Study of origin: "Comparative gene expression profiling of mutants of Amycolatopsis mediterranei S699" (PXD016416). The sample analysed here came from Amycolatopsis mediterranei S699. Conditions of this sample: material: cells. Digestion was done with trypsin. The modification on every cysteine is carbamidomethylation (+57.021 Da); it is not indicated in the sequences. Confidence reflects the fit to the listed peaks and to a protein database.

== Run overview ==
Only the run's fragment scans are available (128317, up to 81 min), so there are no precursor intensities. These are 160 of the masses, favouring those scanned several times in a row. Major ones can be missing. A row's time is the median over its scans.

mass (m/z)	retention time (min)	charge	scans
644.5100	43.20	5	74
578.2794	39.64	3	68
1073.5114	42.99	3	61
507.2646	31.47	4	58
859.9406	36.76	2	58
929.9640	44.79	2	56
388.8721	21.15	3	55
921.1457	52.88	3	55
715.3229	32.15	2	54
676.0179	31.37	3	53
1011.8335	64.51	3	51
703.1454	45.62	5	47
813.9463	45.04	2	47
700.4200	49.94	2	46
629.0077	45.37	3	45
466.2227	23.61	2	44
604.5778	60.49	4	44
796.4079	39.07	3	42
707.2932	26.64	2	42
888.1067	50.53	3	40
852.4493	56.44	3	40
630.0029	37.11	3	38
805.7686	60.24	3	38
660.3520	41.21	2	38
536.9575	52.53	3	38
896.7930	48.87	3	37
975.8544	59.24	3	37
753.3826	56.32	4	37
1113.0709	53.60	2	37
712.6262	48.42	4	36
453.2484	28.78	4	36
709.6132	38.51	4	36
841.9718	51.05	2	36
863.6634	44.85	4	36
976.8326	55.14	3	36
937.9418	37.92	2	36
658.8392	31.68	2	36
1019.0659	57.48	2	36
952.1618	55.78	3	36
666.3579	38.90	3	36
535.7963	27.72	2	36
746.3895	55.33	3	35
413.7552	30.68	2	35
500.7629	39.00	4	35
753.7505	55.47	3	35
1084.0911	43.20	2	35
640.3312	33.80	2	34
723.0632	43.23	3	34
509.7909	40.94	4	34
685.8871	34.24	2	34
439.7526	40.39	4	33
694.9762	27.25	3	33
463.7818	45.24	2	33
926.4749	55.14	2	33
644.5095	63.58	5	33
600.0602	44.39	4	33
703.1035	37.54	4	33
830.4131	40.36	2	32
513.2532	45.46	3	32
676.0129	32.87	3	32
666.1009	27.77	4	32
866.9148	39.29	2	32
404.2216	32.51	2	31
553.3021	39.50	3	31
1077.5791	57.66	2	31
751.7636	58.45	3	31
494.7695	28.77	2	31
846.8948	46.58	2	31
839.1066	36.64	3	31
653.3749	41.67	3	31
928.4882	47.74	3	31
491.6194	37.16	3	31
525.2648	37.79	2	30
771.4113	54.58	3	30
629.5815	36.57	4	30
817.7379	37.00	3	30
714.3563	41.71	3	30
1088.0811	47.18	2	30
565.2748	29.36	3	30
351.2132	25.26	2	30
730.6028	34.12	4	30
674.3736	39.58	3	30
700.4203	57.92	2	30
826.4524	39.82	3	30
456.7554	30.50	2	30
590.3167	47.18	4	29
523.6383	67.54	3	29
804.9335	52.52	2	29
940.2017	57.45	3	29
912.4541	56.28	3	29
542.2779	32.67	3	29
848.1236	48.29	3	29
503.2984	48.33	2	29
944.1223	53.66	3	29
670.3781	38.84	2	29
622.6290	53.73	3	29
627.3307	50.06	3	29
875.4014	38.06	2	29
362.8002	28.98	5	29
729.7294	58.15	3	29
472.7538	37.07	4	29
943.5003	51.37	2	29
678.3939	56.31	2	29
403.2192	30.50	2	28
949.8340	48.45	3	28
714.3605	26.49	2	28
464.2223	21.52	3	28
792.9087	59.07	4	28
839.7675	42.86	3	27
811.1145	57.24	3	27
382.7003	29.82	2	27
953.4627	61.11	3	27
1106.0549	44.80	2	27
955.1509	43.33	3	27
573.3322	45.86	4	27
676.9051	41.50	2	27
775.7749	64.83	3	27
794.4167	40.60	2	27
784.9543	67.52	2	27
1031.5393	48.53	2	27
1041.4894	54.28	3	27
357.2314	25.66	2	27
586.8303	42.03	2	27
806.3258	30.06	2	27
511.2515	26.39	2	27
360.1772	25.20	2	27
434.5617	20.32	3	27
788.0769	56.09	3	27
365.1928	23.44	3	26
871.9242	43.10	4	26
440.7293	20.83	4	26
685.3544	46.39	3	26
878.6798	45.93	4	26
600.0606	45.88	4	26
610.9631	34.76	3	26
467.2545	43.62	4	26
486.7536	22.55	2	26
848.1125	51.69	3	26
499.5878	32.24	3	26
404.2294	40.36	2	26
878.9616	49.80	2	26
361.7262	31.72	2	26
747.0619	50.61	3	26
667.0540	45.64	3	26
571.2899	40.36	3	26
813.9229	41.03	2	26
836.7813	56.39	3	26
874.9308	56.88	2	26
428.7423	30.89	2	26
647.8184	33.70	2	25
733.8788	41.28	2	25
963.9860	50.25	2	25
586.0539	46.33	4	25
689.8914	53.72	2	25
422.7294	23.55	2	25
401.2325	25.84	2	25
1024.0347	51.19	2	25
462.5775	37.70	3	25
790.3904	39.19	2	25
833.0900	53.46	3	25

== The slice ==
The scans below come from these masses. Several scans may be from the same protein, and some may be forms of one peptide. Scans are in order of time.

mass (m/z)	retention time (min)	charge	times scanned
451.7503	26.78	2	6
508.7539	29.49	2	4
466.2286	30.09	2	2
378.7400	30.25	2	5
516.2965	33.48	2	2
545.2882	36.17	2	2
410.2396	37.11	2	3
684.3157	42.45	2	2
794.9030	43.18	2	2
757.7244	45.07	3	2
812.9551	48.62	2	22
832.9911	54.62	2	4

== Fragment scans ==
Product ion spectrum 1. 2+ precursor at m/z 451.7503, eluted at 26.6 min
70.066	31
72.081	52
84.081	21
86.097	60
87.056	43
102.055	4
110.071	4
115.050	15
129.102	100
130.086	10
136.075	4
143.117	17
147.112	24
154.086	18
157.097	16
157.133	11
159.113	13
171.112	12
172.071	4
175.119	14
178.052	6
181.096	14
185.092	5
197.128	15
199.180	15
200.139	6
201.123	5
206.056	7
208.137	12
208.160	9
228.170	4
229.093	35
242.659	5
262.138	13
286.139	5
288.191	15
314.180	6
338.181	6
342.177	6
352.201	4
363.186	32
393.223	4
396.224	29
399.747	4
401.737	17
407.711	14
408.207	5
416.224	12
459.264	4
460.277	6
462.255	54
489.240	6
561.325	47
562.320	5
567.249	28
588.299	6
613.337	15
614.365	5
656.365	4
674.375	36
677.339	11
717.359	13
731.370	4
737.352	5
Shortlist: {"GGNLVVTDK": 0.99}
Source protein: Isoleucine--tRNA ligase (ileS, A0A9R0NVN2)
Annotated peaks:
70.066	31	?
72.081	52	V immonium
84.081	21	K-NH3 immonium
86.097	60	L/I immonium
87.056	43	a2
102.055	4	?
110.071	4	?
115.050	15	b2
129.102	100	y1-H2O
130.086	10	y1-NH3
136.075	4	?
143.117	17	?
147.112	24	y1
154.086	18	?
157.097	16	?
157.133	11	?
159.113	13	?
171.112	12	?
172.071	4	?
175.119	14	?
178.052	6	?
181.096	14	?
185.092	5	?
197.128	15	?
199.180	15	?
200.139	6	?
201.123	5	?
206.056	7	?
208.137	12	?
208.160	9	?
228.170	4	?
229.093	35	b3
242.659	5	?
262.138	13	y2
286.139	5	?
288.191	15	?
314.180	6	a4
338.181	6	?
342.177	6	b4
352.201	4	?
363.186	32	y3
393.223	4	?
396.224	29	?
399.747	4	?
401.737	17	?
407.711	14	?
408.207	5	?
416.224	12	?
459.264	4	?
460.277	6	?
462.255	54	y4
489.240	6	?
561.325	47	y5
562.320	5	?
567.249	28	?
588.299	6	?
613.337	15	?
614.365	5	?
656.365	4	?
674.375	36	?
677.339	11	?
717.359	13	?
731.370	4	?
737.352	5	?

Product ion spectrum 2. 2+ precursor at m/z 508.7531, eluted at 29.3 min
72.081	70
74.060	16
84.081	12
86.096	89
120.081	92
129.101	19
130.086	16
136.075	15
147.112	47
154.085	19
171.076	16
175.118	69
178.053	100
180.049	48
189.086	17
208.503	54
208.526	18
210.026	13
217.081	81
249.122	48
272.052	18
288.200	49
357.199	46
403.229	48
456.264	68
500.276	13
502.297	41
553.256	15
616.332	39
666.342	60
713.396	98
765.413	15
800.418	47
Shortlist: {"TDSPNVLDR": 0.99}
Source protein: Isoleucine--tRNA ligase (ileS, A0A9R0NVN2)
Annotated peaks:
72.081	70	V immonium
74.060	16	a1
84.081	12	?
86.096	89	L/I immonium
120.081	92	?
129.101	19	?
130.086	16	?
136.075	15	?
147.112	47	?
154.085	19	?
171.076	16	?
175.118	69	y1
178.053	100	?
180.049	48	?
189.086	17	a2
208.503	54	?
208.526	18	?
210.026	13	?
217.081	81	b2
249.122	48	?
272.052	18	?
288.200	49	?
357.199	46	y6++
403.229	48	y3
456.264	68	?
500.276	13	?
502.297	41	y4
553.256	15	?
616.332	39	?
666.342	60	?
713.396	98	y6
765.413	15	?
800.418	47	y7

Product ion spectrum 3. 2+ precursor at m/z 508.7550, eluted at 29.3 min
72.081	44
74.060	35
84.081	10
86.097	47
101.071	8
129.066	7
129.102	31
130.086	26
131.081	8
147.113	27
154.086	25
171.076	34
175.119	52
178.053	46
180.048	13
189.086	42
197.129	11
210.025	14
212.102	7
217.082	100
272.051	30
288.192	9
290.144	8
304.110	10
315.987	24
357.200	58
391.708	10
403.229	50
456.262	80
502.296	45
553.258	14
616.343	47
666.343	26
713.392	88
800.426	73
Same precursor as scan 2 and at about the same time. Shared peaks include scan 2's b2, y1, y3, y4, y6, y6++ and y7.
Shortlist: {"TDSPNVLDR": 0.99}
Source protein: Isoleucine--tRNA ligase (ileS, A0A9R0NVN2)
Annotated peaks:
72.081	44	V immonium
74.060	35	a1
84.081	10	?
86.097	47	L/I immonium
101.071	8	?
129.066	7	?
129.102	31	?
130.086	26	?
131.081	8	?
147.113	27	?
154.086	25	?
171.076	34	?
175.119	52	y1
178.053	46	?
180.048	13	?
189.086	42	a2
197.129	11	?
210.025	14	?
212.102	7	internal-PN
217.082	100	b2
272.051	30	?
288.192	9	?
290.144	8	y2
304.110	10	b3
315.987	24	?
357.200	58	y6++
391.708	10	y7-H2O++
403.229	50	y3
456.262	80	?
502.296	45	y4
553.258	14	?
616.343	47	y5
666.343	26	?
713.392	88	y6
800.426	73	y7

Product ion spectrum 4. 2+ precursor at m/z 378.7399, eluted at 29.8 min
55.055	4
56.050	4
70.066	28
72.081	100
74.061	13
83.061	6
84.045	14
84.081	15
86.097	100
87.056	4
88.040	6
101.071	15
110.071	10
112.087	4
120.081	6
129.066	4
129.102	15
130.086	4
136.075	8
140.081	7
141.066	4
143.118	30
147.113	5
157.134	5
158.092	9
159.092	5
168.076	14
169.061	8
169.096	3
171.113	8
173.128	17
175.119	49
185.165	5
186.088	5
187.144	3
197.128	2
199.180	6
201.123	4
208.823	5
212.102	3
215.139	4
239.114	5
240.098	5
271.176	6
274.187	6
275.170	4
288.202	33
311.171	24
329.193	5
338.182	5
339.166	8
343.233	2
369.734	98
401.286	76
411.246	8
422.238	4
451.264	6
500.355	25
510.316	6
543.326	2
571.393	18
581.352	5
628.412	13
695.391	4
Shortlist: {"QGAVLLR": 0.99}
Source protein: Isoleucine--tRNA ligase (ileS, A0A9R0NVN2)
Annotated peaks:
55.055	4	?
56.050	4	?
70.066	28	?
72.081	100	V immonium
74.061	13	?
83.061	6	?
84.045	14	Q-NH3 immonium
84.081	15	?
86.097	100	L/I immonium
87.056	4	?
88.040	6	?
101.071	15	a1
110.071	10	?
112.087	4	R-NH3 immonium
120.081	6	?
129.066	4	internal-GA
129.102	15	?
130.086	4	?
136.075	8	?
140.081	7	?
141.066	4	?
143.118	30	internal-AV-CO
147.113	5	?
157.134	5	?
158.092	9	a2
159.092	5	?
168.076	14	b2-H2O
169.061	8	b2-NH3
169.096	3	?
171.113	8	internal-AV
173.128	17	?
175.119	49	y1
185.165	5	?
186.088	5	b2
187.144	3	?
197.128	2	?
199.180	6	?
201.123	4	?
208.823	5	?
212.102	3	?
215.139	4	?
239.114	5	b3-H2O
240.098	5	b3-NH3
271.176	6	y2-NH3
274.187	6	?
275.170	4	?
288.202	33	y2
311.171	24	?
329.193	5	?
338.182	5	b4-H2O
339.166	8	b4-NH3
343.233	2	?
369.734	98	parent-H2O++
401.286	76	y3
411.246	8	?
422.238	4	?
451.264	6	b5-H2O
500.355	25	y4
510.316	6	?
543.326	2	?
571.393	18	y5
581.352	5	?
628.412	13	y6
695.391	4	?
Likely co-fragmented peptide: NKDGSLTVNAVHVR (4+, m/z 378.21): 274.187: y2; 411.246: y3; 510.316: y4; 581.352: y5; 695.391: y6

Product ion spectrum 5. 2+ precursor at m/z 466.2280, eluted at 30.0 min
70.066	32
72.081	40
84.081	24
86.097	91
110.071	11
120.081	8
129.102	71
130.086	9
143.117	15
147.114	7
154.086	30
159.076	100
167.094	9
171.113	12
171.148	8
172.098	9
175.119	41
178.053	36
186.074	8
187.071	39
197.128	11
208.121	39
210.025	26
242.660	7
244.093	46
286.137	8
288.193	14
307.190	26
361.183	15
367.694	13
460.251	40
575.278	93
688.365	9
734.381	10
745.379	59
Shortlist: {"DAGLDVADR": 0.99}
Source protein: Isoleucine--tRNA ligase (ileS, A0A9R0NVN2)
Annotated peaks:
70.066	32	?
72.081	40	V immonium
84.081	24	?
86.097	91	L/I immonium
110.071	11	?
120.081	8	?
129.102	71	?
130.086	9	?
143.117	15	internal-GL-CO
147.114	7	?
154.086	30	?
159.076	100	a2
167.094	9	?
171.113	12	internal-GL
171.148	8	?
172.098	9	?
175.119	41	y1
178.053	36	?
186.074	8	?
187.071	39	b2
197.128	11	?
208.121	39	?
210.025	26	?
242.660	7	?
244.093	46	b3
286.137	8	internal-GLD
288.193	14	?
307.190	26	?
361.183	15	y3
367.694	13	?
460.251	40	y4
575.278	93	y5
688.365	9	y6
734.381	10	?
745.379	59	y7

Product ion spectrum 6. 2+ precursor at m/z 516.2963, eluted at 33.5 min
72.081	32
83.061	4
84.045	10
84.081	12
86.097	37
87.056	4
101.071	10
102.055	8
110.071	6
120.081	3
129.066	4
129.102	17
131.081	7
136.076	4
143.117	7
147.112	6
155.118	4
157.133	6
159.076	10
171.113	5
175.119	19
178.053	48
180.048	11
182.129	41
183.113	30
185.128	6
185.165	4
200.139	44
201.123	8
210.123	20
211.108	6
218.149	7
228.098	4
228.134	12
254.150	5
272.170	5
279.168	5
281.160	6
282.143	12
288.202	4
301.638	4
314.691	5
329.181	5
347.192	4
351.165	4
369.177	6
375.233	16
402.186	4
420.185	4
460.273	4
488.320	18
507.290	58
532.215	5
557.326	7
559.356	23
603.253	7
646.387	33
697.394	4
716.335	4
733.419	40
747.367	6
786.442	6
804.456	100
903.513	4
Shortlist: {"QVASSALSLR": 0.99}
Source protein: Isoleucine--tRNA ligase (ileS, A0A9R0NVN2)
Annotated peaks:
72.081	32	V immonium
83.061	4	?
84.045	10	Q-NH3 immonium
84.081	12	?
86.097	37	L/I immonium
87.056	4	?
101.071	10	a1
102.055	8	?
110.071	6	?
120.081	3	?
129.066	4	?
129.102	17	?
131.081	7	internal-AS-CO
136.076	4	?
143.117	7	internal-VA-CO
147.112	6	?
155.118	4	?
157.133	6	internal-AL-CO
159.076	10	internal-AS
171.113	5	internal-VA
175.119	19	y1
178.053	48	?
180.048	11	?
182.129	41	?
183.113	30	internal-LS-H2O
185.128	6	internal-AL
185.165	4	?
200.139	44	a2
201.123	8	internal-LS
210.123	20	b2-H2O
211.108	6	b2-NH3
218.149	7	?
228.098	4	?
228.134	12	b2
254.150	5	?
272.170	5	?
279.168	5	?
281.160	6	b3-H2O
282.143	12	b3-NH3
288.202	4	y2
301.638	4	?
314.691	5	y6-H2O++
329.181	5	?
347.192	4	?
351.165	4	?
369.177	6	b4-NH3
375.233	16	y3
402.186	4	?
420.185	4	?
460.273	4	?
488.320	18	y4
507.290	58	parent-H2O++
532.215	5	?
557.326	7	?
559.356	23	y5
603.253	7	?
646.387	33	y6
697.394	4	?
716.335	4	?
733.419	40	y7
747.367	6	?
786.442	6	y8-H2O
804.456	100	y8
903.513	4	?

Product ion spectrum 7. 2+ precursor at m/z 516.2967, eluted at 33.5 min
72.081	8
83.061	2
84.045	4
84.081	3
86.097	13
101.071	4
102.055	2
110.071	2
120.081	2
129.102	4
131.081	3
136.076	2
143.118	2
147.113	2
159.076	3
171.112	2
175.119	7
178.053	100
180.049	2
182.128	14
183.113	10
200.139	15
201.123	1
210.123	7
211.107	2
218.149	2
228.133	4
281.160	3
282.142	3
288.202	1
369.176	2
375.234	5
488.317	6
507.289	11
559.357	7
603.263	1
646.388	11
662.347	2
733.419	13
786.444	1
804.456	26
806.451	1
Same precursor as scan 6 and at about the same time. Recurring here: scan 6's y1, y2, y3, y4, y5, y6, y7 and y8.
Shortlist: {"QVASSALSLR": 0.99}
Source protein: Isoleucine--tRNA ligase (ileS, A0A9R0NVN2)
Annotated peaks:
72.081	8	V immonium
83.061	2	?
84.045	4	Q-NH3 immonium
84.081	3	?
86.097	13	L/I immonium
101.071	4	a1
102.055	2	?
110.071	2	?
120.081	2	?
129.102	4	?
131.081	3	internal-AS-CO
136.076	2	?
143.118	2	internal-VA-CO
147.113	2	?
159.076	3	internal-AS
171.112	2	internal-VA
175.119	7	y1
178.053	100	?
180.049	2	?
182.128	14	?
183.113	10	internal-LS-H2O
200.139	15	a2
201.123	1	internal-LS
210.123	7	b2-H2O
211.107	2	b2-NH3
218.149	2	?
228.133	4	b2
281.160	3	b3-H2O
282.142	3	b3-NH3
288.202	1	y2
369.176	2	b4-NH3
375.234	5	y3
488.317	6	y4
507.289	11	parent-H2O++
559.357	7	y5
603.263	1	?
646.388	11	y6
662.347	2	?
733.419	13	y7
786.444	1	y8-H2O
804.456	26	y8
806.451	1	?

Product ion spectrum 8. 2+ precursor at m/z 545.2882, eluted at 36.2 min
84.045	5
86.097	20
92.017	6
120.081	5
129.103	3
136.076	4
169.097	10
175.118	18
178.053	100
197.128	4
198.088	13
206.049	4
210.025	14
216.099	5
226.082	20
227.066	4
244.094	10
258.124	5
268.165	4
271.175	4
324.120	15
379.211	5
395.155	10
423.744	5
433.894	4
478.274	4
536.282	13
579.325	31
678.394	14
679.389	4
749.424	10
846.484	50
Shortlist: {"QDPAVTVGFR": 0.99}
Source protein: Isoleucine--tRNA ligase (ileS, A0A9R0NVN2)
Annotated peaks:
84.045	5	Q-NH3 immonium
86.097	20	?
92.017	6	?
120.081	5	F immonium
129.103	3	?
136.076	4	?
169.097	10	internal-PA
175.118	18	y1
178.053	100	?
197.128	4	?
198.088	13	?
206.049	4	?
210.025	14	?
216.099	5	a2
226.082	20	b2-H2O
227.066	4	b2-NH3
244.094	10	b2
258.124	5	?
268.165	4	internal-PAV
271.175	4	?
324.120	15	b3-NH3
379.211	5	y3
395.155	10	b4-NH3
423.744	5	y8++
433.894	4	?
478.274	4	y4
536.282	13	parent-H2O++
579.325	31	y5
678.394	14	y6
679.389	4	?
749.424	10	y7
846.484	50	y8

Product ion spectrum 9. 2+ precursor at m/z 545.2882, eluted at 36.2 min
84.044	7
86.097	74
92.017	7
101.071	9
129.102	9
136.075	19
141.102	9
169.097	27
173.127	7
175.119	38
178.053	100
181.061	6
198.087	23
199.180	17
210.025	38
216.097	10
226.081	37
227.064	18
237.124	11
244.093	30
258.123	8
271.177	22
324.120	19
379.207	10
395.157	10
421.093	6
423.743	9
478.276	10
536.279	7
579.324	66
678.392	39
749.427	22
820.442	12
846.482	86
Same precursor as scan 8 and at about the same time. The peaks in common include scan 8's y1, y3, y4, y5, y6, y7, y8 and y8++.
Shortlist: {"QDPAVTVGFR": 0.99}
Source protein: Isoleucine--tRNA ligase (ileS, A0A9R0NVN2)
Annotated peaks:
84.044	7	Q-NH3 immonium
86.097	74	?
92.017	7	?
101.071	9	a1
129.102	9	?
136.075	19	?
141.102	9	internal-PA-CO
169.097	27	internal-PA
173.127	7	?
175.119	38	y1
178.053	100	?
181.061	6	?
198.087	23	?
199.180	17	?
210.025	38	?
216.097	10	a2
226.081	37	b2-H2O
227.064	18	b2-NH3
237.124	11	?
244.093	30	b2
258.123	8	?
271.177	22	?
324.120	19	b3-NH3
379.207	10	y3
395.157	10	b4-NH3
421.093	6	?
423.743	9	y8++
478.276	10	y4
536.279	7	parent-H2O++
579.324	66	y5
678.392	39	y6
749.427	22	y7
820.442	12	?
846.482	86	y8

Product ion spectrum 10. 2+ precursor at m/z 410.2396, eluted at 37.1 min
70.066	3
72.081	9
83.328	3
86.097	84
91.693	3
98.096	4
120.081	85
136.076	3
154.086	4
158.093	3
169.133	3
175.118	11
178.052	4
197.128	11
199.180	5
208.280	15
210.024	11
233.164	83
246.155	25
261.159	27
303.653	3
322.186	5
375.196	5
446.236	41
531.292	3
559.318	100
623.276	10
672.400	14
Shortlist: {"FLLAEAR": 0.99}
Source protein: Isoleucine--tRNA ligase (ileS, A0A9R0NVN2)
Annotated peaks:
70.066	3	?
72.081	9	?
83.328	3	?
86.097	84	L/I immonium
91.693	3	?
98.096	4	?
120.081	85	F immonium
136.076	3	?
154.086	4	?
158.093	3	y1-NH3
169.133	3	?
175.118	11	y1
178.052	4	?
197.128	11	?
199.180	5	?
208.280	15	?
210.024	11	?
233.164	83	a2
246.155	25	y2
261.159	27	b2
303.653	3	?
322.186	5	?
375.196	5	y3
446.236	41	y4
531.292	3	?
559.318	100	y5
623.276	10	?
672.400	14	y6

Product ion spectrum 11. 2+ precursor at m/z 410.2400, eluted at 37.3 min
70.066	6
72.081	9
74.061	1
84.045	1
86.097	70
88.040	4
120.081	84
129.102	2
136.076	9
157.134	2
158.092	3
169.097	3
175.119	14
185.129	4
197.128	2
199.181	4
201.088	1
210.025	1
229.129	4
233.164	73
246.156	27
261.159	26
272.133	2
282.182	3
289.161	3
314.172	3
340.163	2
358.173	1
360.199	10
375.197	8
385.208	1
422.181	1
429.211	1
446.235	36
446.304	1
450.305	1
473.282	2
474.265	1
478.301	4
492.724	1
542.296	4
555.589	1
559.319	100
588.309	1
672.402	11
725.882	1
The same precursor as scan 10 and at about the same time. Recurring here: scan 10's b2, y1, y2, y3, y4, y5 and y6.
Shortlist: {"FLLAEAR": 0.99}
Source protein: Isoleucine--tRNA ligase (ileS, A0A9R0NVN2)
Annotated peaks:
70.066	6	?
72.081	9	?
74.061	1	?
84.045	1	E-H2O immonium
86.097	70	L/I immonium
88.040	4	?
120.081	84	F immonium
129.102	2	?
136.076	9	?
157.134	2	internal-LA-CO
158.092	3	y1-NH3
169.097	3	?
175.119	14	y1
185.129	4	internal-LA
197.128	2	?
199.181	4	?
201.088	1	internal-AE
210.025	1	?
229.129	4	y2-NH3
233.164	73	a2
246.156	27	y2
261.159	26	b2
272.133	2	?
282.182	3	?
289.161	3	?
314.172	3	internal-LAE
340.163	2	?
358.173	1	y3-NH3
360.199	10	?
375.197	8	y3
385.208	1	internal-LAEA
422.181	1	?
429.211	1	y4-NH3
446.235	36	y4
446.304	1	?
450.305	1	?
473.282	2	?
474.265	1	?
478.301	4	?
492.724	1	?
542.296	4	y5-NH3
555.589	1	?
559.319	100	y5
588.309	1	?
672.402	11	y6
725.882	1	?

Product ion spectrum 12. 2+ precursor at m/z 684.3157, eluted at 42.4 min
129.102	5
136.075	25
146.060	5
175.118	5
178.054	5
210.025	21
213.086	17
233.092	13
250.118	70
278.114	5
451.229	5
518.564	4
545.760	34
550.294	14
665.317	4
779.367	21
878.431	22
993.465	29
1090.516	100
Shortlist: {"NYPDVNDVFER": 0.99}
Source protein: Isoleucine--tRNA ligase (ileS, A0A9R0NVN2)
Annotated peaks:
129.102	5	?
136.075	25	Y immonium
146.060	5	?
175.118	5	y1
178.054	5	?
210.025	21	?
213.086	17	internal-PD
233.092	13	?
250.118	70	a2
278.114	5	b2
451.229	5	y3
518.564	4	?
545.760	34	y9++
550.294	14	y4
665.317	4	y5
779.367	21	y6
878.431	22	y7
993.465	29	y8
1090.516	100	y9

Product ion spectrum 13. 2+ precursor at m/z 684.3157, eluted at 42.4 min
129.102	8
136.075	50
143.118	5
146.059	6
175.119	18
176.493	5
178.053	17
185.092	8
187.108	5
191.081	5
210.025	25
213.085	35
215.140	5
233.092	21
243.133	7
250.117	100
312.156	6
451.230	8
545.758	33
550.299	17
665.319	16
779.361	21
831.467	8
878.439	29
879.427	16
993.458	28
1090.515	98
Same precursor as scan 12 and at about the same time. Shared peaks include scan 12's y3, y4, y5, y6, y7, y8, y9 and y9++.
Shortlist: {"NYPDVNDVFER": 0.99}
Source protein: Isoleucine--tRNA ligase (ileS, A0A9R0NVN2)
Annotated peaks:
129.102	8	?
136.075	50	Y immonium
143.118	5	?
146.059	6	?
175.119	18	y1
176.493	5	?
178.053	17	?
185.092	8	internal-PD-CO
187.108	5	?
191.081	5	?
210.025	25	?
213.085	35	internal-PD
215.140	5	?
233.092	21	?
243.133	7	?
250.117	100	a2
312.156	6	internal-PDV
451.230	8	y3
545.758	33	y9++
550.299	17	y4
665.319	16	y5
779.361	21	y6
831.467	8	?
878.439	29	y7
879.427	16	?
993.458	28	y8
1090.515	98	y9

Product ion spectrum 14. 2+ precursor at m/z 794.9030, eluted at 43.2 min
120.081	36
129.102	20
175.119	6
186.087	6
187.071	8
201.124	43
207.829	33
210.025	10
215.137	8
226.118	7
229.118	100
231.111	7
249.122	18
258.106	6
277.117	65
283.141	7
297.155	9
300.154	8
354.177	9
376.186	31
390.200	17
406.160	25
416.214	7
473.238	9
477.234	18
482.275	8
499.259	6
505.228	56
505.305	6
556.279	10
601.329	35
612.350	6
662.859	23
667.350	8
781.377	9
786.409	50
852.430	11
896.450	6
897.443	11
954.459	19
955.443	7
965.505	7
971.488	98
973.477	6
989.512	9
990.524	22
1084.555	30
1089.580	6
Shortlist: none found

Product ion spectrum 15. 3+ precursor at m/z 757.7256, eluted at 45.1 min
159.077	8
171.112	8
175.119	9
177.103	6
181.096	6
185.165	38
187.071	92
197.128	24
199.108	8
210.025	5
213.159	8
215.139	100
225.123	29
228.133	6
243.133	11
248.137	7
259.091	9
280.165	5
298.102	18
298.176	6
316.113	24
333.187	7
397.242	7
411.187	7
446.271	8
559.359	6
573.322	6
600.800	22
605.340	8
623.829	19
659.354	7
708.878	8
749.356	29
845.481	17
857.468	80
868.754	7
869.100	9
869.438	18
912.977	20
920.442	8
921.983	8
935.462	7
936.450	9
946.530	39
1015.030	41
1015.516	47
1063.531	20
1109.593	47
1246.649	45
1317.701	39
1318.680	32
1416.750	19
Shortlist: {"ELGEEPTVVAHYTGTQLLGTR": 0.99}
Source protein: Isoleucine--tRNA ligase (ileS, A0A9R0NVN2)
Annotated peaks:
159.077	8	internal-TG
171.112	8	internal-LG
175.119	9	y1
177.103	6	?
181.096	6	internal-PT-H2O
185.165	38	?
187.071	92	internal-GE
197.128	24	?
199.108	8	internal-PT
210.025	5	?
213.159	8	?
215.139	100	a2
225.123	29	b2-H2O
228.133	6	?
243.133	11	b2
248.137	7	?
259.091	9	internal-EE
280.165	5	internal-PTV-H2O
298.102	18	internal-GEE-H2O
298.176	6	internal-PTV
316.113	24	internal-GEE
333.187	7	y3
397.242	7	internal-PTVV
411.187	7	b4-H2O
446.271	8	y4
559.359	6	y5
573.322	6	?
600.800	22	?
605.340	8	internal-PTVVAH
623.829	19	y11++
659.354	7	y12++
708.878	8	y13++
749.356	29	?
845.481	17	y8
857.468	80	y16++
868.754	7	?
869.100	9	?
869.438	18	?
912.977	20	y17-H2O++
920.442	8	?
921.983	8	y17++
935.462	7	?
936.450	9	?
946.530	39	y9
1015.030	41	y19++
1015.516	47	?
1063.531	20	?
1109.593	47	y10
1246.649	45	y11
1317.701	39	y12
1318.680	32	?
1416.750	19	y13

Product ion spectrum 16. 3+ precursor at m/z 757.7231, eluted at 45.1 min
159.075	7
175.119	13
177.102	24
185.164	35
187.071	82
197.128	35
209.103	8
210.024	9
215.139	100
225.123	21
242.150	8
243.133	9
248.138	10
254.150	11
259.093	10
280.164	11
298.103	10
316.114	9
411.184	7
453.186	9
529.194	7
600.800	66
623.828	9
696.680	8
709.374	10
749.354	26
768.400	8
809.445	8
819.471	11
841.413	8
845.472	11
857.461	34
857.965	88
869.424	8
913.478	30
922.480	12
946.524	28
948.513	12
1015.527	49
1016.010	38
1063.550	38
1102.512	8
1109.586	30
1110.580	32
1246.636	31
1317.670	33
The same precursor as scan 15 and at about the same time. Recurring here: scan 15's b2, y1, y8, y9, y10, y11, y11++ and y16++.
Shortlist: {"ELGEEPTVVAHYTGTQLLGTR": 0.90}
Source protein: Isoleucine--tRNA ligase (ileS, A0A9R0NVN2)
Annotated peaks:
159.075	7	?
175.119	13	y1
177.102	24	?
185.164	35	?
187.071	82	?
197.128	35	?
209.103	8	?
210.024	9	?
215.139	100	a2
225.123	21	b2-H2O
242.150	8	?
243.133	9	b2
248.138	10	?
254.150	11	?
259.093	10	?
280.164	11	?
298.103	10	?
316.114	9	?
411.184	7	b4-H2O
453.186	9	?
529.194	7	?
600.800	66	?
623.828	9	y11++
696.680	8	?
709.374	10	?
749.354	26	?
768.400	8	?
809.445	8	?
819.471	11	?
841.413	8	?
845.472	11	y8
857.461	34	y16++
857.965	88	?
869.424	8	?
913.478	30	y17-NH3++
922.480	12	?
946.524	28	y9
948.513	12	?
1015.527	49	?
1016.010	38	?
1063.550	38	?
1102.512	8	?
1109.586	30	y10
1110.580	32	y10 isotope
1246.636	31	y11
1317.670	33	y12

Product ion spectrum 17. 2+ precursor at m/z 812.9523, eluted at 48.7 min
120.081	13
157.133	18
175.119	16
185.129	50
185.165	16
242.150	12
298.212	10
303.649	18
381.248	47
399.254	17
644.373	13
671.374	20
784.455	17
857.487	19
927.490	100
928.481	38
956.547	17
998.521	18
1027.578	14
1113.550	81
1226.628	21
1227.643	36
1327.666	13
Shortlist: {"IALTIDAPADVVEAAR": 0.99}
Source protein: Isoleucine--tRNA ligase (ileS, A0A9R0NVN2)
Annotated peaks:
120.081	13	?
157.133	18	a2
175.119	16	y1
185.129	50	b2
185.165	16	?
242.150	12	?
298.212	10	b3
303.649	18	?
381.248	47	b4-H2O
399.254	17	b4
644.373	13	y6
671.374	20	?
784.455	17	?
857.487	19	?
927.490	100	y9
928.481	38	?
956.547	17	?
998.521	18	y10
1027.578	14	?
1113.550	81	y11
1226.628	21	y12
1227.643	36	?
1327.666	13	y13

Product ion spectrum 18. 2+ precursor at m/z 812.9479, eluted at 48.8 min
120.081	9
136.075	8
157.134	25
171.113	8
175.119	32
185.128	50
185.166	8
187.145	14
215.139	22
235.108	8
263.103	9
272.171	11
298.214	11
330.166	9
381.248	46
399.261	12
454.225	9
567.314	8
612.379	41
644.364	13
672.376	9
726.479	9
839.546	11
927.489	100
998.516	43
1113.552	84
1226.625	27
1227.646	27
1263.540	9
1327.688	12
Same precursor as scan 17 and at about the same time. Shared peaks include that scan's b4, y1, y6, y9, y10, y11, y12 and y13.
Shortlist: {"IALTIDAPADVVEAAR": 0.99}
Source protein: Isoleucine--tRNA ligase (ileS, A0A9R0NVN2)
Annotated peaks:
120.081	9	?
136.075	8	?
157.134	25	a2
171.113	8	?
175.119	32	y1
185.128	50	b2
185.166	8	?
187.145	14	internal-LT-CO
215.139	22	internal-LT
235.108	8	?
263.103	9	?
272.171	11	?
298.214	11	b3
330.166	9	internal-TID
381.248	46	b4-H2O
399.261	12	b4
454.225	9	?
567.314	8	?
612.379	41	?
644.364	13	y6
672.376	9	?
726.479	9	?
839.546	11	?
927.489	100	y9
998.516	43	y10
1113.552	84	y11
1226.625	27	y12
1227.646	27	?
1263.540	9	?
1327.688	12	y13

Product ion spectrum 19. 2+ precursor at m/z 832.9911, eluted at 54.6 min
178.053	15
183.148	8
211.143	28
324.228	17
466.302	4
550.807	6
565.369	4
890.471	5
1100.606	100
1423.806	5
Shortlist: {"VAAPLLPLTTEVVWR": 0.60}
Source protein: Isoleucine--tRNA ligase (ileS, A0A9R0NVN2), if the peptide is right
Annotated peaks:
178.053	15	?
183.148	8	internal-PL-CO
211.143	28	internal-PL
324.228	17	internal-PLL
466.302	4	?
550.807	6	y9++
565.369	4	b6
890.471	5	y7
1100.606	100	y9
1423.806	5	?

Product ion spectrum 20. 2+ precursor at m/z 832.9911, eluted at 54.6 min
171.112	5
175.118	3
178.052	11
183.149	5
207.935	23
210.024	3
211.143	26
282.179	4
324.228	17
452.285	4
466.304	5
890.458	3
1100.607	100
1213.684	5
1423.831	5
Shortlist: {"VAAPLLPLTTEVVWR": 0.90}
Source protein: Isoleucine--tRNA ligase (ileS, A0A9R0NVN2)
Annotated peaks:
171.112	5	b2
175.118	3	y1
178.052	11	?
183.149	5	internal-PL-CO
207.935	23	?
210.024	3	?
211.143	26	internal-PL
282.179	4	internal-APL
324.228	17	internal-PLL
452.285	4	b5
466.304	5	?
890.458	3	?
1100.607	100	y9
1213.684	5	y10
1423.831	5	y12

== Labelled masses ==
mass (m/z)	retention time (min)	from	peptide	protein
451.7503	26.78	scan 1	GGNLVVTDK	ileS
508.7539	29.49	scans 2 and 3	TDSPNVLDR	ileS
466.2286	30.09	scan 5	DAGLDVADR	ileS
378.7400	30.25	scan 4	QGAVLLR	ileS
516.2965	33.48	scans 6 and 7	QVASSALSLR	ileS
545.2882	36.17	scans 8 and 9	QDPAVTVGFR	ileS
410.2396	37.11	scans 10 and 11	FLLAEAR	ileS
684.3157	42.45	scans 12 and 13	NYPDVNDVFER	ileS
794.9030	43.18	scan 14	unassigned	-
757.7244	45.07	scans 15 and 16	ELGEEPTVVAHYTGTQLLGTR	ileS
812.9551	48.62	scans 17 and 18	IALTIDAPADVVEAAR	ileS
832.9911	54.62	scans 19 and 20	VAAPLLPLTTEVVWR	ileS

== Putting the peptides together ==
- Scans 1, 2, 3, 4, 5, 6, 7, 8, 9, 10, 11, 12, 13, 15, 16, 17, 18 and 20: 11 peptides of Isoleucine--tRNA ligase (ileS, A0A9R0NVN2). These scans cover residues 217-226, 273-279, 286-306, 402-408, 631-641, 659-667, 702-710, 779-793, 827-836 and 987-1011 of its 1052 residues. Scan 19 may belong here too.